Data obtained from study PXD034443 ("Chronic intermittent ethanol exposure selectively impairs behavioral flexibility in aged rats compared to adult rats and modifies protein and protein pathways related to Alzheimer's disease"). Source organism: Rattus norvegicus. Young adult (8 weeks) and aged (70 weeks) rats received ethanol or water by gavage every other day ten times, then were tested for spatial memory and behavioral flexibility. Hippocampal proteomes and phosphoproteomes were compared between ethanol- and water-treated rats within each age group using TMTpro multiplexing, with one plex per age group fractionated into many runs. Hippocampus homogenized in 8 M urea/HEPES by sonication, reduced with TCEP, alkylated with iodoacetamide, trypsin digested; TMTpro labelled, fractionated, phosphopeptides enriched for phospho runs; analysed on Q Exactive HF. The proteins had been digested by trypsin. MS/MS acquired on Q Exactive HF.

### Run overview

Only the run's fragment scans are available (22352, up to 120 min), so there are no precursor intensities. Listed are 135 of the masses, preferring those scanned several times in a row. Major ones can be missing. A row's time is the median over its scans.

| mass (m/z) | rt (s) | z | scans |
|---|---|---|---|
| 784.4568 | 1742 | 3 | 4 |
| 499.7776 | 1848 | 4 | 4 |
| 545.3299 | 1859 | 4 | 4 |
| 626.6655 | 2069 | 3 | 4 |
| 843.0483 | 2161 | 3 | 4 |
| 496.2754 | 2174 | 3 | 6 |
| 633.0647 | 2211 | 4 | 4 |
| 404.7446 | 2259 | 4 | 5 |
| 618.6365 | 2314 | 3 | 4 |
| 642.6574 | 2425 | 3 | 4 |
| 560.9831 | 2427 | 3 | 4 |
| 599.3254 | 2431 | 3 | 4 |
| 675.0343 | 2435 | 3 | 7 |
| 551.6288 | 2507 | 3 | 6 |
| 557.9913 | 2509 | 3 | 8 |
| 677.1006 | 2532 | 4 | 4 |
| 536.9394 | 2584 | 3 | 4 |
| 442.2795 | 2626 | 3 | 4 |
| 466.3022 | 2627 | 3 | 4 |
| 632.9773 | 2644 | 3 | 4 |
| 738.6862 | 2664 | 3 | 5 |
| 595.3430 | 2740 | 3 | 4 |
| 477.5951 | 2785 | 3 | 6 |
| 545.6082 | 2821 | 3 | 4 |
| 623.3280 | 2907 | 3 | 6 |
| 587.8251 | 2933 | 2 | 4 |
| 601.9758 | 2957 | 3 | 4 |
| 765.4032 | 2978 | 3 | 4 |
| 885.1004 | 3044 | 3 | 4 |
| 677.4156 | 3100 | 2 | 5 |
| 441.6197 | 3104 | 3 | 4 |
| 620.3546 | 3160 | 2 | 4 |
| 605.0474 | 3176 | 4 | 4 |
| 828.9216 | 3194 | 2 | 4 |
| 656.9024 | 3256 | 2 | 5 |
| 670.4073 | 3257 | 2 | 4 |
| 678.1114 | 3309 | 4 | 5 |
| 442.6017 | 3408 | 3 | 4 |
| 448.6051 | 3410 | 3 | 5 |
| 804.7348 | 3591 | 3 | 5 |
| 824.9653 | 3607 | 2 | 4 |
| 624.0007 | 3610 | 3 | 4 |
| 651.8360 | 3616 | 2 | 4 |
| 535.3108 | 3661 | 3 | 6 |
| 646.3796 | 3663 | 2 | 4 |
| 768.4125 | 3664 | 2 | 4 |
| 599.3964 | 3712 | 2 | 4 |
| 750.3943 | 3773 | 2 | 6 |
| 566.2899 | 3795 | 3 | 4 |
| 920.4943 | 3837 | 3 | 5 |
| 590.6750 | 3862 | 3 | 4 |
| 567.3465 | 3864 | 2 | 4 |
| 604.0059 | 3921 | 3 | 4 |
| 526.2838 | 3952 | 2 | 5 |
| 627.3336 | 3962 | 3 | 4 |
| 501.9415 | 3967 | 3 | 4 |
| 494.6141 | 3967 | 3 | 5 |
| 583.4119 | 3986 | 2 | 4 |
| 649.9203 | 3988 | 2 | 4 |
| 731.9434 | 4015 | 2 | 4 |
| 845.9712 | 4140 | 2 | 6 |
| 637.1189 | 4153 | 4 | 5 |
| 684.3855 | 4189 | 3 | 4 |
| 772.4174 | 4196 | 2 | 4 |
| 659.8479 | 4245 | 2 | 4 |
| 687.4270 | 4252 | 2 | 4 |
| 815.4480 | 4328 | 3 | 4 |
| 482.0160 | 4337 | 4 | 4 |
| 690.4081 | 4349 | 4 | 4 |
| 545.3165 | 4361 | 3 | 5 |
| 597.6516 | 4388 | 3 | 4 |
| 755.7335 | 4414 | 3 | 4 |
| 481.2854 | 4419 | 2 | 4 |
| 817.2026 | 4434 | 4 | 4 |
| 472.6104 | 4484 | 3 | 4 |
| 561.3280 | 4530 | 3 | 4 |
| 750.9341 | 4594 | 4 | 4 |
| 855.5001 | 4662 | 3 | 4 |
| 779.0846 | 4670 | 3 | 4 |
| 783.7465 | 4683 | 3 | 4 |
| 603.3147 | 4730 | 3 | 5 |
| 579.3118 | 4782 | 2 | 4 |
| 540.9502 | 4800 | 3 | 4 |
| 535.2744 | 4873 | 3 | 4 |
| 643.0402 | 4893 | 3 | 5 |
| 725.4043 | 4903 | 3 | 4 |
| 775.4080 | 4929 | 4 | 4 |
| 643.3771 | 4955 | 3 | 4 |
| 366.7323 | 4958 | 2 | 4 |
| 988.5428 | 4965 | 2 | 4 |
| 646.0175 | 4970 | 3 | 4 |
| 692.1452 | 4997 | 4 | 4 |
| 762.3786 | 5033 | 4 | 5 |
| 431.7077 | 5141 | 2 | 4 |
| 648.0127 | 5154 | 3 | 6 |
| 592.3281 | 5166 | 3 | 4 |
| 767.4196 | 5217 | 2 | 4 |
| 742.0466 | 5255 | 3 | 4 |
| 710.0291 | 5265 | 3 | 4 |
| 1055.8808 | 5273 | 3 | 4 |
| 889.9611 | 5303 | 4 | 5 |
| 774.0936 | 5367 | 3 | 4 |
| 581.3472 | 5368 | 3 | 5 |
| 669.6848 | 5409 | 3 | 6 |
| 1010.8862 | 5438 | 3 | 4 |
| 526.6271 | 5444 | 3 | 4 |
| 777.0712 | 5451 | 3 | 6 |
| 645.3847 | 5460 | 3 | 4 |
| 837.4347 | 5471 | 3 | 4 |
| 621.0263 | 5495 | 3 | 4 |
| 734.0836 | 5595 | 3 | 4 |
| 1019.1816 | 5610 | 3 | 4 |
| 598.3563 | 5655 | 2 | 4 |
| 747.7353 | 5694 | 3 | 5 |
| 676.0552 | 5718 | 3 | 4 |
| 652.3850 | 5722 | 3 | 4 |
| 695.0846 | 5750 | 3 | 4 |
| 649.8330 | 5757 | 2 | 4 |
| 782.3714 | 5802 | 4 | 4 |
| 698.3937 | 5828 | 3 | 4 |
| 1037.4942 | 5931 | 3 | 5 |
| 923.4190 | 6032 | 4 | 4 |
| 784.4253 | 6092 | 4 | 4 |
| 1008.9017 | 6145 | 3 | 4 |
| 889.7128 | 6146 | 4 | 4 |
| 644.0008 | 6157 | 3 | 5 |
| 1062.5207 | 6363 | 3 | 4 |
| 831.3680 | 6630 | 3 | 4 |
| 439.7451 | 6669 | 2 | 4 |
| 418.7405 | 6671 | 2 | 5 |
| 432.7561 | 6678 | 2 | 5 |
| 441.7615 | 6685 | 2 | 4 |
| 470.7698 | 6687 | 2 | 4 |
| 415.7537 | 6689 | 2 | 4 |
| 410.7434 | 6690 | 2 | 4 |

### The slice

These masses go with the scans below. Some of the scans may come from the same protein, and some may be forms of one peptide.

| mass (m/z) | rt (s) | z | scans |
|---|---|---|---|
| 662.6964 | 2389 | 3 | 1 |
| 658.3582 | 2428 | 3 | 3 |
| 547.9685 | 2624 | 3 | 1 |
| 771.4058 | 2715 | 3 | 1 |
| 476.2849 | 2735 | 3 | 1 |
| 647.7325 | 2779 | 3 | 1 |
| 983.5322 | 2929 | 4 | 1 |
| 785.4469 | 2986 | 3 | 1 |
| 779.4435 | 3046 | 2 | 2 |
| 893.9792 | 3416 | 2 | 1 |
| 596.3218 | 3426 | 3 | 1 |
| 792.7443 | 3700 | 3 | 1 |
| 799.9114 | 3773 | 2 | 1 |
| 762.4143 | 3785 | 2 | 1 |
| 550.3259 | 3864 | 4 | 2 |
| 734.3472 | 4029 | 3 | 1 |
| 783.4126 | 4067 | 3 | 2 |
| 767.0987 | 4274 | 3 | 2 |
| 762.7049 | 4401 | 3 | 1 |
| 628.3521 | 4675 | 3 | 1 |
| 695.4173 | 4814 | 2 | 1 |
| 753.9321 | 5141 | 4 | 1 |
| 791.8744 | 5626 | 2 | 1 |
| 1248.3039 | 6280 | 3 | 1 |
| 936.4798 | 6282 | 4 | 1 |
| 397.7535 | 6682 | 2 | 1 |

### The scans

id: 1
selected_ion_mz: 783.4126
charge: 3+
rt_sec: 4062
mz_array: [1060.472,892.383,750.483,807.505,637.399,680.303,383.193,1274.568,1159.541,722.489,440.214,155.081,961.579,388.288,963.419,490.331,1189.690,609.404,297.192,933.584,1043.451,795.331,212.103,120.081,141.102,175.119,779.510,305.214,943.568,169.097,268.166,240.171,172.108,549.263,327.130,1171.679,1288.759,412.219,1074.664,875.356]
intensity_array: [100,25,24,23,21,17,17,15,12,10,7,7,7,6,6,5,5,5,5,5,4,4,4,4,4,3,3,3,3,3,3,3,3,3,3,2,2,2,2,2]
Suggested sequence: K(tmtpro)GFIGPGIDVPAPDMSTGER
How sure: probable
Ions assigned: 175.119 y1 | 549.263 y5 | 680.303 y6 | 795.331 y7 | 892.383 y8 | 963.419 y9 | 1060.472 y10 | 1159.541 y11 | 1274.568 y12 | 490.331 b2 | 637.399 b3 | 750.483 b4 | 807.505 b5 | 961.579 b7 | 1074.664 b8 | 1189.690 b9 | 1288.759 b10 | 875.356 y8-NH3 | 1043.451 y10-NH3 | 943.568 b7-H2O | 1171.679 b9-H2O | 609.404 a3 | 722.489 a4 | 779.510 a5 | 933.584 a7 | 141.102 int(PA-CO) | 155.081 int(GP) | 169.097 int(PA) | 212.103 int(GPG) | 268.166 int(IGP) | 383.193 int(PGID) | 120.081 imm. F | 305.214 intact tag

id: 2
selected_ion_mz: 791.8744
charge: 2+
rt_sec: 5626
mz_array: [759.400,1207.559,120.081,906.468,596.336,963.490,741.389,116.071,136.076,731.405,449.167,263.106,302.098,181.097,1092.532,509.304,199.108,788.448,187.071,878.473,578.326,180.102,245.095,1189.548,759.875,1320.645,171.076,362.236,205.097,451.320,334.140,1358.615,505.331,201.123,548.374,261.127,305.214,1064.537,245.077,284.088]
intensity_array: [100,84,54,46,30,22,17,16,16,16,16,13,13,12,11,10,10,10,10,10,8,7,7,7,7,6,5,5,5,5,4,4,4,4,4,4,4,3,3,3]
Suggested sequence: (tmtpro)-GFSYFGEDLM(ox)P
How sure: secure
Ions assigned: 116.071 y1 | 263.106 y2 | 362.236 b1 | 509.304 b2 | 596.336 b3 | 759.400 b4 | 906.468 b5 | 963.490 b6 | 1092.532 b7 | 1207.559 b8 | 1320.645 b9 | 199.108 y2-CH4SO | 245.095 y2-H2O | 578.326 b3-H2O | 741.389 b4-H2O | 1189.548 b8-H2O | 731.405 a4 | 878.473 a5 | 1064.537 a7 | 759.875 p-CH4SO^2 | 187.071 int(GE) | 205.097 int(FG) | 245.077 int(ED) | 261.127 int(LM(ox)) | 284.088 int(GED-H2O) | 302.098 int(GED) | 334.140 int(FGE) | 449.167 int(FGED) | 120.081 imm. F | 136.076 imm. Y | 305.214 intact tag

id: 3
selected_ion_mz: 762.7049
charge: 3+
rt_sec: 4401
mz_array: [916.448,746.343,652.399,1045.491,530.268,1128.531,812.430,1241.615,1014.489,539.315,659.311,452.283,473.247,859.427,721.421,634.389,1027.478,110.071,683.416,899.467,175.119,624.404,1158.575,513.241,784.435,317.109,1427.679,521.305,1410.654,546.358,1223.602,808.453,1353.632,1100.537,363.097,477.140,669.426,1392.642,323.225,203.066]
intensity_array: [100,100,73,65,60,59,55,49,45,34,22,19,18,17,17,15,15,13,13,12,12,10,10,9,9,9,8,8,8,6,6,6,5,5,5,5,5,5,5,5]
Suggested sequence: (tmtpro)-FSLC(cam)SDNLEGISEGPSNR
How sure: secure
Ions assigned: 175.119 y1 | 473.247 y4 | 530.268 y5 | 659.311 y6 | 746.343 y7 | 859.427 y8 | 916.448 y9 | 1045.491 y10 | 1158.575 y11 | 452.283 b1 | 539.315 b2 | 652.399 b3 | 812.430 b4 | 899.467 b5 | 1014.489 b6 | 1128.531 b7 | 1241.615 b8 | 1427.679 b10 | 513.241 y5-NH3 | 1027.478 y10-H2O | 521.305 b2-H2O | 634.389 b3-H2O | 1223.602 b8-H2O | 1353.632 b9-NH3 | 1410.654 b10-NH3 | 624.404 a3 | 784.435 a4 | 1100.537 a7 | 203.066 int(SD) | 317.109 int(SDN) | 363.097 int(C(cam)SD) | 477.140 int(C(cam)SDN)

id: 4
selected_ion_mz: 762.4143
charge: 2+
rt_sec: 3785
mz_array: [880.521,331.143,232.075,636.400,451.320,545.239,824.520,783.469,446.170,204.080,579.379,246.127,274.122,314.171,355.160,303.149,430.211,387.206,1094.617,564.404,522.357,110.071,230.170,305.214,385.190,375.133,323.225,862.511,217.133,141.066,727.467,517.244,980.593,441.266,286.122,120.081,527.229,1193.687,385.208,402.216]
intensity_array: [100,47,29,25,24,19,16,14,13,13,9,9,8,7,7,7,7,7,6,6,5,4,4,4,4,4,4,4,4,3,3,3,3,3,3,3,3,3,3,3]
Suggested sequence: C(cam)AVVDVPFGGAK(tmtpro)
How sure: secure
Ions assigned: 451.320 y1 | 522.357 y2 | 579.379 y3 | 636.400 y4 | 783.469 y5 | 880.521 y6 | 1094.617 y8 | 1193.687 y9 | 232.075 b2 | 331.143 b3 | 430.211 b4 | 545.239 b5 | 527.229 b5-H2O | 204.080 a2 | 303.149 a3 | 402.216 a4 | 517.244 a5 | 314.171 int(VVD) | 385.208 int(AVVD) | 120.081 imm. F | 305.214 intact tag

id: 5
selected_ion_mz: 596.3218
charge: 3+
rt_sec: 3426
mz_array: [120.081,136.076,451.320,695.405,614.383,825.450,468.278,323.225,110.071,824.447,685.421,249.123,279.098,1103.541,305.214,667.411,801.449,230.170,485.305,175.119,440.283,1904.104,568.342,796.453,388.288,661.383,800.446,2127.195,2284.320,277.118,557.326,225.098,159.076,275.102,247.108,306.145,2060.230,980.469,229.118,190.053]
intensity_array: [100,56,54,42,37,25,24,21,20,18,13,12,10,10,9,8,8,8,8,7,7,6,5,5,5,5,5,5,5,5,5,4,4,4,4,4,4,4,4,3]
Suggested sequence: (tmtpro)-YQVEYDAYK(tmtpro)
How sure: secure
Ions assigned: 451.320 y1 | 614.383 y2 | 685.421 y3 | 800.446 y4 | 468.278 b1 | 695.405 b3 | 824.447 b4 | 440.283 a1 | 568.342 a2 | 667.411 a3 | 796.453 a4 | 229.118 int(VE) | 279.098 int(YD) | 136.076 imm. Y | 305.214 intact tag

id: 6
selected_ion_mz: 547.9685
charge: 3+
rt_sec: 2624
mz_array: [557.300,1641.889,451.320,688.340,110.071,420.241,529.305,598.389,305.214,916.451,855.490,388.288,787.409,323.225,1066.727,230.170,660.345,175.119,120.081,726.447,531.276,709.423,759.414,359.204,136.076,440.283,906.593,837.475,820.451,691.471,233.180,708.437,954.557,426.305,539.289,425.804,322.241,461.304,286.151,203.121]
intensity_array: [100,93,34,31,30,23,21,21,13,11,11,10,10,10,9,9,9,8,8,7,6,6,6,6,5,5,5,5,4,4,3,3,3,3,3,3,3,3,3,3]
Suggested sequence: (tmtpro)-DHMVEQFK(tmtpro)
How sure: secure
Ions assigned: 451.320 y1 | 598.389 y2 | 726.447 y3 | 855.490 y4 | 954.557 y5 | 420.241 b1 | 557.300 b2 | 688.340 b3 | 787.409 b4 | 916.451 b5 | 708.437 y3-H2O | 709.423 y3-NH3 | 837.475 y4-H2O | 539.289 b2-H2O | 529.305 a2 | 660.345 a3 | 759.414 a4 | 1641.889 p | 110.071 imm. H | 120.081 imm. F | 305.214 intact tag

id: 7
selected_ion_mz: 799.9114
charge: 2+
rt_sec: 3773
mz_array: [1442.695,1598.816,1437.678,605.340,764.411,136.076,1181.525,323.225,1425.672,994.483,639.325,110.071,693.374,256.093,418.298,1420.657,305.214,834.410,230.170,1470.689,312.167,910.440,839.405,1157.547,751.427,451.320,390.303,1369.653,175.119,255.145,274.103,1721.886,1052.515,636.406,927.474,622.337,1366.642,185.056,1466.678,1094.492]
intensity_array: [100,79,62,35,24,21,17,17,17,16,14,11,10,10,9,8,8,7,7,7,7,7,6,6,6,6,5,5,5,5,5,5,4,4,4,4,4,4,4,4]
Suggested sequence: (tmtpro)-ISMENDYLGPR
How sure: secure
Ions assigned: 175.119 y1 | 605.340 y5 | 834.410 y7 | 1094.492 y9 | 1181.525 y10 | 418.298 b1 | 994.483 b6 | 1157.547 b7 | 255.145 y2-NH3 | 312.167 y3-NH3 | 390.303 a1 | 1598.816 p | 136.076 imm. Y | 305.214 intact tag

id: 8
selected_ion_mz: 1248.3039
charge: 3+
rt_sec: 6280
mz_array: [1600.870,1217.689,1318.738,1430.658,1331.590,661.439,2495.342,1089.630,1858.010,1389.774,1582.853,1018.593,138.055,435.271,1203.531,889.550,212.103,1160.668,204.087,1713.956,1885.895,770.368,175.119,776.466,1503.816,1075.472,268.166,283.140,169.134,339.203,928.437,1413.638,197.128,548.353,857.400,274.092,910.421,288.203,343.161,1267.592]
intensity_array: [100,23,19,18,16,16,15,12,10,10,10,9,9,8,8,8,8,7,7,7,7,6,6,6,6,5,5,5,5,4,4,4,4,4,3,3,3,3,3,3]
Suggested sequence: PVAATNSESAM(ox)QQVLDNLGSLPNATGAAELDLIFLR
How sure: secure
Ions assigned: 175.119 y1 | 288.203 y2 | 435.271 y3 | 548.353 y4 | 661.439 y5 | 776.466 y6 | 889.550 y7 | 1018.593 y8 | 1089.630 y9 | 1160.668 y10 | 1217.689 y11 | 1318.738 y12 | 1389.774 y13 | 1503.816 y14 | 1600.870 y15 | 1713.956 y16 | 1858.010 y18 | 197.128 b2 | 268.166 b3 | 339.203 b4 | 770.368 b8 | 857.400 b9 | 928.437 b10 | 1075.472 b11 | 1203.531 b12 | 1331.590 b13 | 1430.658 b14 | 1885.895 b18 | 1582.853 y15-H2O | 910.421 b10-H2O | 1267.592 b13-CH4SO | 1413.638 b14-NH3 | 169.134 a2 | 212.103 int(PN) | 283.140 int(PNA) | 343.161 int(LDN)

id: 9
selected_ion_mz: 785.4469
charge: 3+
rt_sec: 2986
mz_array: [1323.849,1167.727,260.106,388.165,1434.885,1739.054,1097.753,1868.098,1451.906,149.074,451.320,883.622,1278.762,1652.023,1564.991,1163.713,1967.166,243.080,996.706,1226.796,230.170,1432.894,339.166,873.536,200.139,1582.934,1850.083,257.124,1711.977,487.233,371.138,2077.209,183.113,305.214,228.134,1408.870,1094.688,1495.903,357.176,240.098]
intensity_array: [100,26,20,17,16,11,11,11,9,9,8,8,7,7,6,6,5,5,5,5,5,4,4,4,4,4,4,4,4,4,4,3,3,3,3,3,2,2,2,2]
Suggested sequence: MQQVESSLQPETLK(tmtpro)K(tmtpro)
How sure: secure
Ions assigned: 451.320 y1 | 883.622 y2 | 996.706 y3 | 1097.753 y4 | 1226.796 y5 | 1323.849 y6 | 1451.906 y7 | 1564.991 y8 | 1652.023 y9 | 1739.054 y10 | 1868.098 y11 | 1967.166 y12 | 260.106 b2 | 388.165 b3 | 487.233 b4 | 1434.885 y7-NH3 | 1850.083 y11-H2O | 2077.209 y13-H2O | 243.080 b2-NH3 | 371.138 b3-NH3 | 200.139 int(QV-CO) | 228.134 int(QV) | 257.124 int(QQ) | 339.166 int(QVE-H2O) | 357.176 int(QVE) | 873.536 int(PETLK(tmtpro)) | 305.214 intact tag

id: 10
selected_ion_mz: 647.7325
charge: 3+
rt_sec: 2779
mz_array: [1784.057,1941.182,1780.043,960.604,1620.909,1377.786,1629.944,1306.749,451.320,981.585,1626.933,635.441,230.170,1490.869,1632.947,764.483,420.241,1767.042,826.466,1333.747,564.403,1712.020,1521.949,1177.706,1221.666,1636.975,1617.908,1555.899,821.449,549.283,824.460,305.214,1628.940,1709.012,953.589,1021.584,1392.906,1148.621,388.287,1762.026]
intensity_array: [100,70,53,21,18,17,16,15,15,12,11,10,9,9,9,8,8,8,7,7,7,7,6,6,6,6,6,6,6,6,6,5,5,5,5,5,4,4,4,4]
Suggested sequence: (tmtpro)-DEK(tmtpro)PVEAIK(tmtpro)
How sure: secure
Ions assigned: 451.320 y1 | 564.403 y2 | 635.441 y3 | 764.483 y4 | 960.604 y6 | 1392.906 y7 | 1521.949 y8 | 420.241 b1 | 549.283 b2 | 981.585 b3 | 1177.706 b5 | 1306.749 b6 | 1377.786 b7 | 1490.869 b8 | 953.589 a3 | 1941.182 p | 305.214 intact tag

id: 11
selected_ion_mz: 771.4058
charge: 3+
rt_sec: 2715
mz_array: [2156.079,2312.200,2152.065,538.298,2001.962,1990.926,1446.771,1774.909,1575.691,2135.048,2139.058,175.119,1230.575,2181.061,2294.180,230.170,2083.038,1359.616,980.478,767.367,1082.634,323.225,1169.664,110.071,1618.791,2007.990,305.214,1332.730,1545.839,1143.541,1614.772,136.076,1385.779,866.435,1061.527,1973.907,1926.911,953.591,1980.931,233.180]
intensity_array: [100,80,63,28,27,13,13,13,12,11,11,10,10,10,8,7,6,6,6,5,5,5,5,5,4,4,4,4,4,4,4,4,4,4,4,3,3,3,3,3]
Suggested sequence: (tmtpro)-K(tmtpro)SEESYNVNDYSLR
How sure: secure
Ions assigned: 175.119 y1 | 538.298 y4 | 767.367 y6 | 866.435 y7 | 980.478 y8 | 1143.541 y9 | 1230.575 y10 | 1359.616 y11 | 1575.691 y13 | 953.591 b3 | 1082.634 b4 | 1169.664 b5 | 1332.730 b6 | 1446.771 b7 | 1545.839 b8 | 1774.909 b10 | 2007.990 b12-NH3 | 2312.200 p | 136.076 imm. Y | 305.214 intact tag

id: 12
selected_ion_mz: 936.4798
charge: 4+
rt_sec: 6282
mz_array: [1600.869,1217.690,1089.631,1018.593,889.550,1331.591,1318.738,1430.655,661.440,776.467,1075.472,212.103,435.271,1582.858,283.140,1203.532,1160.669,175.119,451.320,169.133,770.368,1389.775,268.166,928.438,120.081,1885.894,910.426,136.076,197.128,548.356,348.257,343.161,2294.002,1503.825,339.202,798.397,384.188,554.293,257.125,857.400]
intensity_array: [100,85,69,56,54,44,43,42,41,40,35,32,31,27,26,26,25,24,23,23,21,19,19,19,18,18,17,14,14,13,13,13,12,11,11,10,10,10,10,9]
The same neutral mass as scan 8, in a different charge state and at about the same time. The peaks in common include that scan's y8, y9, y10, y11, y12, y13, y14 and y15.
Suggested sequence: PVAATNSESAM(ox)QQVLDNLGSLPNATGAAELDLIFLR
How sure: secure
Ions assigned: 175.119 y1 | 435.271 y3 | 548.356 y4 | 661.440 y5 | 776.467 y6 | 889.550 y7 | 1018.593 y8 | 1089.631 y9 | 1160.669 y10 | 1217.690 y11 | 1318.738 y12 | 1389.775 y13 | 1503.825 y14 | 1600.869 y15 | 197.128 b2 | 268.166 b3 | 339.202 b4 | 554.293 b6 | 770.368 b8 | 857.400 b9 | 928.438 b10 | 1075.472 b11 | 1203.532 b12 | 1331.591 b13 | 1430.655 b14 | 1885.894 b18 | 1582.858 y15-H2O | 910.426 b10-H2O | 169.133 a2 | 212.103 int(PN) | 257.125 int(QQ) | 283.140 int(PNA) | 343.161 int(LDN) | 384.188 int(PNAT) | 120.081 imm. F

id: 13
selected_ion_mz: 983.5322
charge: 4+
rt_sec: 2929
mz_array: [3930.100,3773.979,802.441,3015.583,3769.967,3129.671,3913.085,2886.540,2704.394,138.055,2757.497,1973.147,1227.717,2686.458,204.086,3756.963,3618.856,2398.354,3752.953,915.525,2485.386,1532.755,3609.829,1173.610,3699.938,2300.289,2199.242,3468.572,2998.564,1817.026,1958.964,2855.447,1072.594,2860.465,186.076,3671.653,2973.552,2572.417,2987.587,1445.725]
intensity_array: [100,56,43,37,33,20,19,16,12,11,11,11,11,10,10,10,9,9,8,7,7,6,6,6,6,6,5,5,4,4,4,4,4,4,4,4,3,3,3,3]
Suggested sequence: (tmtpro)-SSTSQK(tmtpro)PESK(tmtpro)PETVSSNAEEIPSSVVASR
How sure: probable
Ions assigned: 802.441 y8 | 915.525 y9 | 1173.610 y11 | 1445.725 y14 | 1532.755 y15 | 1958.964 y19 | 2704.394 y23 | 1227.717 b6 | 1973.147 b10 | 2199.242 b12 | 2300.289 b13 | 3129.671 b21 | 3756.963 b28 | 2998.564 b20-H2O

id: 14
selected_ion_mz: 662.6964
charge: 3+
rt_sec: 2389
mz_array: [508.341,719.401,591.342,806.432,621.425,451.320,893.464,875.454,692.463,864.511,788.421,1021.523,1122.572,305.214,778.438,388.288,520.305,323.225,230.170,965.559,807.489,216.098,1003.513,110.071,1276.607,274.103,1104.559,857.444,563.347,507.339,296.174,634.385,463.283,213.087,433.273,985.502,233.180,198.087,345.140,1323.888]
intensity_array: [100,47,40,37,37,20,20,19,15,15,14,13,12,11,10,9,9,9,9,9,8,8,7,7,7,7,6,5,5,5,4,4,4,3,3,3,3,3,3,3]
Suggested sequence: (tmtpro)-GTGAAGSSQTGDALGK(tmtpro)
How sure: secure
Ions assigned: 451.320 y1 | 508.341 y2 | 621.425 y3 | 692.463 y4 | 807.489 y5 | 864.511 y6 | 965.559 y7 | 463.283 b2 | 520.305 b3 | 591.342 b4 | 719.401 b6 | 806.432 b7 | 893.464 b8 | 1021.523 b9 | 1122.572 b10 | 788.421 b7-H2O | 875.454 b8-H2O | 1003.513 b9-H2O | 1104.559 b10-H2O | 1276.607 b12-H2O | 563.347 a4 | 778.438 a7 | 198.087 int(SQ-H2O) | 216.098 int(SQ) | 274.103 int(TGD) | 345.140 int(TGDA) | 305.214 intact tag

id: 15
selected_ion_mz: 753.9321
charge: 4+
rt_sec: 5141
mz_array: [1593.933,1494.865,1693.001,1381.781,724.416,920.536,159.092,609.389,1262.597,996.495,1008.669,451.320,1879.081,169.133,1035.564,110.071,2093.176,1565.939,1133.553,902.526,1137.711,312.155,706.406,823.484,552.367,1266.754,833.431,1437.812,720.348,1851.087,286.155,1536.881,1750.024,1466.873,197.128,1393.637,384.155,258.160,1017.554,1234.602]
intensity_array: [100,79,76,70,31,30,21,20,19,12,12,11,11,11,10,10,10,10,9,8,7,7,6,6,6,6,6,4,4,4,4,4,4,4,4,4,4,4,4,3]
Suggested sequence: (tmtpro)-SAIK(tmtpro)EEDLVVWVDPVDGTK(tmtpro)
How sure: secure
Ions assigned: 451.320 y1 | 552.367 y2 | 609.389 y3 | 724.416 y4 | 823.484 y5 | 920.536 y6 | 1035.564 y7 | 1008.669 b4 | 1137.711 b5 | 1266.754 b6 | 1381.781 b7 | 1494.865 b8 | 1593.933 b9 | 1693.001 b10 | 1879.081 b11 | 2093.176 b13 | 706.406 y4-H2O | 902.526 y6-H2O | 1017.554 y7-H2O | 1466.873 a8 | 1565.939 a9 | 1851.087 a11 | 169.133 int(PV-CO) | 197.128 int(PV) | 258.160 int(VW-CO) | 286.155 int(VW) | 312.155 int(VDP) | 159.092 imm. W

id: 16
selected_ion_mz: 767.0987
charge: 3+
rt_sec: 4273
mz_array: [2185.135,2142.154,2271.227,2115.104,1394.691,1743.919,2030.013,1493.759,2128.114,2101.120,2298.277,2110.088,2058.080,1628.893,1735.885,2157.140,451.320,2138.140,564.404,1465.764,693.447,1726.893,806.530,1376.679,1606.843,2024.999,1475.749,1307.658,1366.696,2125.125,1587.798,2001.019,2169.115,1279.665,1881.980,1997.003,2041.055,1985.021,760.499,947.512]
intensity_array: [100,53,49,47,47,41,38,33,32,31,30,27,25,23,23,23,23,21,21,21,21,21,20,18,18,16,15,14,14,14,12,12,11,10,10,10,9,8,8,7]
Suggested sequence: (tmtpro)-IRDEELSC(cam)SVLELK(tmtpro)
How sure: secure
Ions assigned: 451.320 y1 | 564.404 y2 | 693.447 y3 | 806.530 y4 | 1881.980 y13 | 947.512 b5 | 1307.658 b8 | 1394.691 b9 | 1493.759 b10 | 1606.843 b11 | 1735.885 b12 | 1376.679 b9-H2O | 1475.749 b10-H2O | 1279.665 a8 | 1366.696 a9 | 1465.764 a10

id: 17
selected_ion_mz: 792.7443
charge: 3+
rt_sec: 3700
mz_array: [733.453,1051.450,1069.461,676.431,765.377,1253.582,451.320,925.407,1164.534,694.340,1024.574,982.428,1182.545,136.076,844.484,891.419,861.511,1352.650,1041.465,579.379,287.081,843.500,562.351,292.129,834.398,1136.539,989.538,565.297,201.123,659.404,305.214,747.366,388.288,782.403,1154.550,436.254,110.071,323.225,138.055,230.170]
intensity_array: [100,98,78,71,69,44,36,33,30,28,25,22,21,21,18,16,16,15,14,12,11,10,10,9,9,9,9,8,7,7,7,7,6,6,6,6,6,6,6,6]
Suggested sequence: (tmtpro)-MEEAC(cam)GSIAVYQGPQK(tmtpro)
How sure: secure
Ions assigned: 451.320 y1 | 579.379 y2 | 676.431 y3 | 733.453 y4 | 861.511 y5 | 1024.574 y6 | 436.254 b1 | 565.297 b2 | 694.340 b3 | 765.377 b4 | 925.407 b5 | 982.428 b6 | 1069.461 b7 | 1182.545 b8 | 1253.582 b9 | 1352.650 b10 | 562.351 y2-NH3 | 659.404 y3-NH3 | 844.484 y5-NH3 | 747.366 b4-H2O | 1051.450 b7-H2O | 1164.534 b8-H2O | 1041.465 a7 | 1154.550 a8 | 201.123 int(SI) | 292.129 int(YQ) | 136.076 imm. Y | 305.214 intact tag

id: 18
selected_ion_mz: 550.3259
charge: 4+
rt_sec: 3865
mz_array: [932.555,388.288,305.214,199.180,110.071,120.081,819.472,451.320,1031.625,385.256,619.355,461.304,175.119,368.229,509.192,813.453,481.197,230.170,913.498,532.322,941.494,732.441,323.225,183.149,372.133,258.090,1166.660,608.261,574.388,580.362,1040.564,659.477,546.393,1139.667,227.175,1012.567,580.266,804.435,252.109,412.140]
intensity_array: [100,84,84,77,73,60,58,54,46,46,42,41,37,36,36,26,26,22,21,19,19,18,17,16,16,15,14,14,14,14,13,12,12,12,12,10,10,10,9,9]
Suggested sequence: IIK(tmtpro)PC(cam)NHVLSLSFPIR
How sure: secure
Ions assigned: 175.119 y1 | 385.256 y3 | 532.322 y4 | 619.355 y5 | 732.441 y6 | 819.472 y7 | 932.555 y8 | 1031.625 y9 | 227.175 b2 | 659.477 b3 | 368.229 y3-NH3 | 199.180 a2 | 252.109 int(NH) | 258.090 int(PC(cam)) | 372.133 int(PC(cam)N) | 412.140 int(C(cam)NH) | 509.192 int(PC(cam)NH) | 546.393 int(IK(tmtpro)) | 608.261 int(PC(cam)NHV) | 804.435 int(K(tmtpro)PC(cam)N) | 110.071 imm. H | 120.081 imm. F | 305.214 intact tag

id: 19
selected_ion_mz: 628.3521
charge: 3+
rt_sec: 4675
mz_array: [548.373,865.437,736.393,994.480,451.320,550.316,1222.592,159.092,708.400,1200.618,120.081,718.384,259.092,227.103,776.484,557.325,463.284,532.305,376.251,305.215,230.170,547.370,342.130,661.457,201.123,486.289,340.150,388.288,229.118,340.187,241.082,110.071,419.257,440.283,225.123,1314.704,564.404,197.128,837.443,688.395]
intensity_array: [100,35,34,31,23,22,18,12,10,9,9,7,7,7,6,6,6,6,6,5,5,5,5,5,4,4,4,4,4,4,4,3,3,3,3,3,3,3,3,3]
Suggested sequence: (tmtpro)-ASSWEELDLPK(tmtpro)
How sure: secure
Ions assigned: 451.320 y1 | 548.373 y2 | 661.457 y3 | 776.484 y4 | 376.251 b1 | 463.284 b2 | 550.316 b3 | 736.393 b4 | 865.437 b5 | 994.480 b6 | 1222.592 b8 | 532.305 b3-H2O | 718.384 b4-H2O | 708.400 a4 | 837.443 a5 | 201.123 int(LD-CO) | 229.118 int(LD) | 241.082 int(EE-H2O) | 259.092 int(EE) | 159.092 imm. W | 305.215 intact tag

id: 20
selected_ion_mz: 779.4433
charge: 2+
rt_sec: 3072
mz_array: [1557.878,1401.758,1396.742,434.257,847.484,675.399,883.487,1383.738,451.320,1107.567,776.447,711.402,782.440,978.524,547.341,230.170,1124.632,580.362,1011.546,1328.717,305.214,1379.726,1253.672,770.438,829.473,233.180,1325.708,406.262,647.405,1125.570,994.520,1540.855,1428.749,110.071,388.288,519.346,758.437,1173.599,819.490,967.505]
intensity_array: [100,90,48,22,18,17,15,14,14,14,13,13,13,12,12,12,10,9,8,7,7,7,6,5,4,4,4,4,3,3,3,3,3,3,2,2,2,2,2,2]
Suggested sequence: (tmtpro)-ELQTAMEK(tmtpro)
How sure: secure
Ions assigned: 451.320 y1 | 580.362 y2 | 711.402 y3 | 782.440 y4 | 883.487 y5 | 1011.546 y6 | 1124.632 y7 | 434.257 b1 | 547.341 b2 | 675.399 b3 | 776.447 b4 | 847.484 b5 | 978.524 b6 | 1107.567 b7 | 994.520 y6-NH3 | 758.437 b4-H2O | 829.473 b5-H2O | 406.262 a1 | 519.346 a2 | 647.405 a3 | 819.490 a5 | 770.438 p-H2O^2 | 1557.878 p | 305.214 intact tag

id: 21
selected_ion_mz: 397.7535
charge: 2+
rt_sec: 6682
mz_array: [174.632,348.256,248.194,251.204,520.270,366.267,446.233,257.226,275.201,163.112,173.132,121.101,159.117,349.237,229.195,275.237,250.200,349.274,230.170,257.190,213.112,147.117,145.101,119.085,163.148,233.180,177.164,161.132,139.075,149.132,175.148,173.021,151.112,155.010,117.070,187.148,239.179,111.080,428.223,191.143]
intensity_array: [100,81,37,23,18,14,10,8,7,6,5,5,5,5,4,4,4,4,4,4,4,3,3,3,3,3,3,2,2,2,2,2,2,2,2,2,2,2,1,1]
Suggested sequence: no peptide assigned

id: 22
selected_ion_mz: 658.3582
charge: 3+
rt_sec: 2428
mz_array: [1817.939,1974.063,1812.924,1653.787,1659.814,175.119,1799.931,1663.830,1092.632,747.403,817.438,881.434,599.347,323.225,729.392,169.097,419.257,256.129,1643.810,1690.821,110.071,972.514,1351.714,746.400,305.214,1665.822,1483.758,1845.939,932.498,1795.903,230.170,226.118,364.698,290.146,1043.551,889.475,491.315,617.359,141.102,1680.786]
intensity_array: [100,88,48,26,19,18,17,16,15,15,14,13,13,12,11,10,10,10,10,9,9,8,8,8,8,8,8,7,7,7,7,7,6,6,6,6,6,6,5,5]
Suggested sequence: (tmtpro)-SVMSGDQLK(tmtpro)EDR
How sure: probable
Ions assigned: 175.119 y1 | 290.146 y2 | 1092.632 y6 | 1351.714 y9 | 491.315 b2 | 881.434 b6 | 305.214 intact tag

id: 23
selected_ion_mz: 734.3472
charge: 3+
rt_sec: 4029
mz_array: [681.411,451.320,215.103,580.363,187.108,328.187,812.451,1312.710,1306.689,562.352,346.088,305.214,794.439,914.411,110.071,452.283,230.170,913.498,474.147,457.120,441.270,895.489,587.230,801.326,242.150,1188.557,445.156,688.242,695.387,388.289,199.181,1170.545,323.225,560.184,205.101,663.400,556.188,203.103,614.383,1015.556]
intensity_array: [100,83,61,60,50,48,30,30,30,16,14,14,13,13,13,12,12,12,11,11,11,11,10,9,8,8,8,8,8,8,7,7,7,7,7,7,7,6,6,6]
Suggested sequence: DVILQDDDVDC(cam)TMTEK(tmtpro)
How sure: secure
Ions assigned: 451.320 y1 | 580.363 y2 | 681.411 y3 | 812.451 y4 | 913.498 y5 | 1188.557 y7 | 215.103 b2 | 328.187 b3 | 441.270 b4 | 914.411 b8 | 562.352 y2-H2O | 663.400 y3-H2O | 794.439 y4-H2O | 895.489 y5-H2O | 1170.545 y7-H2O | 187.108 a2 | 242.150 int(LQ) | 346.088 int(DDD) | 445.156 int(DDDV) | 474.147 int(QDDD) | 305.214 intact tag

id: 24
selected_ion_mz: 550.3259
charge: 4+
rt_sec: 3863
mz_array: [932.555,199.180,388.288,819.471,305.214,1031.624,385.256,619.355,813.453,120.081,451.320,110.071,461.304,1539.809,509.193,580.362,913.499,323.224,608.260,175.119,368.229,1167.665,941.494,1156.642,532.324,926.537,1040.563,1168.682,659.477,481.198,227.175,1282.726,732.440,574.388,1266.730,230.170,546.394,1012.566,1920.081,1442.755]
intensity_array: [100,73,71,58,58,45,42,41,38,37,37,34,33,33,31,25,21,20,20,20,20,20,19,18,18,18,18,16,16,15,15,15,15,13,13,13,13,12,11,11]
The same precursor as scan 18 and at about the same time. Shared peaks include that scan's y1, y3, y4, y5, y6, y7, y8 and y9.
Suggested sequence: IIK(tmtpro)PC(cam)NHVLSLSFPIR
How sure: secure
Ions assigned: 175.119 y1 | 385.256 y3 | 532.324 y4 | 619.355 y5 | 732.440 y6 | 819.471 y7 | 932.555 y8 | 1031.624 y9 | 1168.682 y10 | 1282.726 y11 | 1442.755 y12 | 1539.809 y13 | 227.175 b2 | 659.477 b3 | 1167.665 b7 | 1266.730 b8 | 368.229 y3-NH3 | 199.180 a2 | 509.193 int(PC(cam)NH) | 546.394 int(IK(tmtpro)) | 608.260 int(PC(cam)NHV) | 110.071 imm. H | 120.081 imm. F | 305.214 intact tag

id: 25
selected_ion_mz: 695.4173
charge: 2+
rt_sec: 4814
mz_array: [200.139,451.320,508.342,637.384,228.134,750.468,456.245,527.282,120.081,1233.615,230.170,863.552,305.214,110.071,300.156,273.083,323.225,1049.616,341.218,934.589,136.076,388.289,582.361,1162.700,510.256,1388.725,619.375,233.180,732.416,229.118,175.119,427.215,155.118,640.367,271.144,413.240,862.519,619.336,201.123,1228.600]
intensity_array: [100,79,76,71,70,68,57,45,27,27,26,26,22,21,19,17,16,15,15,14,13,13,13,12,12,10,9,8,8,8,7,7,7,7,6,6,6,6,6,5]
Suggested sequence: unknown

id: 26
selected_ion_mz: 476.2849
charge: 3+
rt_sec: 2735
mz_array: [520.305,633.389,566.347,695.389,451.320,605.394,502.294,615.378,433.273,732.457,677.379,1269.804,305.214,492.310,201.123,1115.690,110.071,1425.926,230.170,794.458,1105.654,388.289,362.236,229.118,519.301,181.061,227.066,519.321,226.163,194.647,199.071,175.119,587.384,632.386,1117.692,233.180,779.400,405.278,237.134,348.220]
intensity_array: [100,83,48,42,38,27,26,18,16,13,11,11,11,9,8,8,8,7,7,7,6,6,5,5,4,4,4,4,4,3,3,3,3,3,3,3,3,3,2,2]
Suggested sequence: (tmtpro)-GASIVEDK(tmtpro)
How sure: secure
Ions assigned: 451.320 y1 | 226.163 y1^2 | 566.347 y2 | 695.389 y3 | 794.458 y4 | 362.236 b1 | 433.273 b2 | 520.305 b3 | 633.389 b4 | 732.457 b5 | 677.379 y3-H2O | 502.294 b3-H2O | 615.378 b4-H2O | 405.278 a2 | 492.310 a3 | 605.394 a4 | 201.123 int(SI) | 229.118 int(VE) | 305.214 intact tag

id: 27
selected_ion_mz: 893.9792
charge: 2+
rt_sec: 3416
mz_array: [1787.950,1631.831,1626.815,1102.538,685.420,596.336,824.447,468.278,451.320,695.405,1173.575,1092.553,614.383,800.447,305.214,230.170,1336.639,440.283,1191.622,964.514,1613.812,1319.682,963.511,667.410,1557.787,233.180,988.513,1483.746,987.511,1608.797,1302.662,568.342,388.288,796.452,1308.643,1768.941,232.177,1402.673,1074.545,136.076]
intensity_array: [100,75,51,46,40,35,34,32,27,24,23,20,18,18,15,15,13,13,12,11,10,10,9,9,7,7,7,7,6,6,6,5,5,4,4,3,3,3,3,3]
The same neutral mass as scan 5, in a different charge state and at about the same time. Shared peaks include that scan's b1, b3, b4, y1, y2, y3 and y4.
Suggested sequence: (tmtpro)-YQVEYDAYK(tmtpro)
How sure: secure
Ions assigned: 451.320 y1 | 614.383 y2 | 685.420 y3 | 800.447 y4 | 963.511 y5 | 1092.553 y6 | 1191.622 y7 | 1319.682 y8 | 468.278 b1 | 596.336 b2 | 695.405 b3 | 824.447 b4 | 987.511 b5 | 1102.538 b6 | 1173.575 b7 | 1336.639 b8 | 1074.545 y6-H2O | 1302.662 y8-NH3 | 440.283 a1 | 568.342 a2 | 667.410 a3 | 796.452 a4 | 1308.643 a8 | 136.076 imm. Y | 305.214 intact tag | 988.513 b5 isotope

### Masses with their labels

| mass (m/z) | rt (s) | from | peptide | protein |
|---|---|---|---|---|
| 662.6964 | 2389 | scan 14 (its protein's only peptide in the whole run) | (tmtpro)-GTGAAGSSQTGDALGK(tmtpro) | Tcf4 (rests on one peptide) |
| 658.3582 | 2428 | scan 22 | (tmtpro)-SVMSGDQLK(tmtpro)EDR | Gapvd1 |
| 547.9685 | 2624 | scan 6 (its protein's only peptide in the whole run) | (tmtpro)-DHMVEQFK(tmtpro) | Irf5 (rests on one peptide) |
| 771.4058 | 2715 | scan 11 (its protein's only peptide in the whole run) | (tmtpro)-K(tmtpro)SEESYNVNDYSLR | Arhgef26 (rests on one peptide) |
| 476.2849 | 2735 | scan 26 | (tmtpro)-GASIVEDK(tmtpro) | Glud1 |
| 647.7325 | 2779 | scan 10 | (tmtpro)-DEK(tmtpro)PVEAIK(tmtpro) | Dnajc3 |
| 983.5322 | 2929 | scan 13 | (tmtpro)-SSTSQK(tmtpro)PESK(tmtpro)PETVSSNAEEIPSSVVASR | Ophn1 |
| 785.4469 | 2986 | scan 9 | MQQVESSLQPETLK(tmtpro)K(tmtpro) | Serpina3k (or a close relative) |
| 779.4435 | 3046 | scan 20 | (tmtpro)-ELQTAMEK(tmtpro) | Mpp2 |
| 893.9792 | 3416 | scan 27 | (tmtpro)-YQVEYDAYK(tmtpro) | Tmem11 |
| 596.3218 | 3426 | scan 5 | (tmtpro)-YQVEYDAYK(tmtpro) | Tmem11 |
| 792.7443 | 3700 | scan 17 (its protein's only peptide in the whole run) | (tmtpro)-MEEAC(cam)GSIAVYQGPQK(tmtpro) | Rasa2 (rests on one peptide) |
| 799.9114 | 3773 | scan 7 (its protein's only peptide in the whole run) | (tmtpro)-ISMENDYLGPR | Jmy (rests on one peptide) |
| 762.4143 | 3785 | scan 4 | C(cam)AVVDVPFGGAK(tmtpro) | Glud1 |
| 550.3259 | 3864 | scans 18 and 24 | IIK(tmtpro)PC(cam)NHVLSLSFPIR | Glud1 |
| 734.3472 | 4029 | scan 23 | DVILQDDDVDC(cam)TMTEK(tmtpro) | Prkce |
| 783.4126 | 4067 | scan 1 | K(tmtpro)GFIGPGIDVPAPDMSTGER | Glud1 |
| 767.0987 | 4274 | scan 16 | (tmtpro)-IRDEELSC(cam)SVLELK(tmtpro) | Serpina3k |
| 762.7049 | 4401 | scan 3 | (tmtpro)-FSLC(cam)SDNLEGISEGPSNR | Gapvd1 |
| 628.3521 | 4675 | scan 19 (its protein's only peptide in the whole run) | (tmtpro)-ASSWEELDLPK(tmtpro) | Chat (rests on one peptide) |
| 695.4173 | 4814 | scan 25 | unknown | - |
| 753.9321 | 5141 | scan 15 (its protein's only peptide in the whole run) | (tmtpro)-SAIK(tmtpro)EEDLVVWVDPVDGTK(tmtpro) | Bpnt1 (rests on one peptide) |
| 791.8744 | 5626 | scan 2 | (tmtpro)-GFSYFGEDLM(ox)P | Prkce |
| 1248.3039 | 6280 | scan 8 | PVAATNSESAM(ox)QQVLDNLGSLPNATGAAELDLIFLR | Mpp2 |
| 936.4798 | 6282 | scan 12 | PVAATNSESAM(ox)QQVLDNLGSLPNATGAAELDLIFLR | Mpp2 |
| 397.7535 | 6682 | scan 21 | unknown | - |

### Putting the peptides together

- Scans 1, 4, 18, 24 and 26: 4 peptides of Glutamate dehydrogenase 1, mitochondrial (Glud1, P10860). These scans cover residues 77-84, 108-123, 172-183 and 212-231 of its 558 residues.
- Scans 2 and 23: 2 peptides of Protein kinase C epsilon type (Prkce, P09216). These scans cover residues 442-457 and 727-737 of its 737 residues.
- Scans 3 and 22: 2 peptides of GTPase activating protein and VPS9 domains 1 (Gapvd1, A0A8I5Y674). These scans cover residues 423-434 and 592-609 of its 1457 residues.
- Scans 8, 12 and 20: 2 peptides of MAGUK p55 subfamily member 2 (Mpp2, D3ZAA9). These scans cover residues 2-37 and 531-538 of its 552 residues.
- Scans 9 and 16: 2 peptides of Serine protease inhibitor A3K (Serpina3k, P05545). These scans cover residues 250-263 and 280-294 of its 416 residues. 1 of the peptides could also come from a close relative.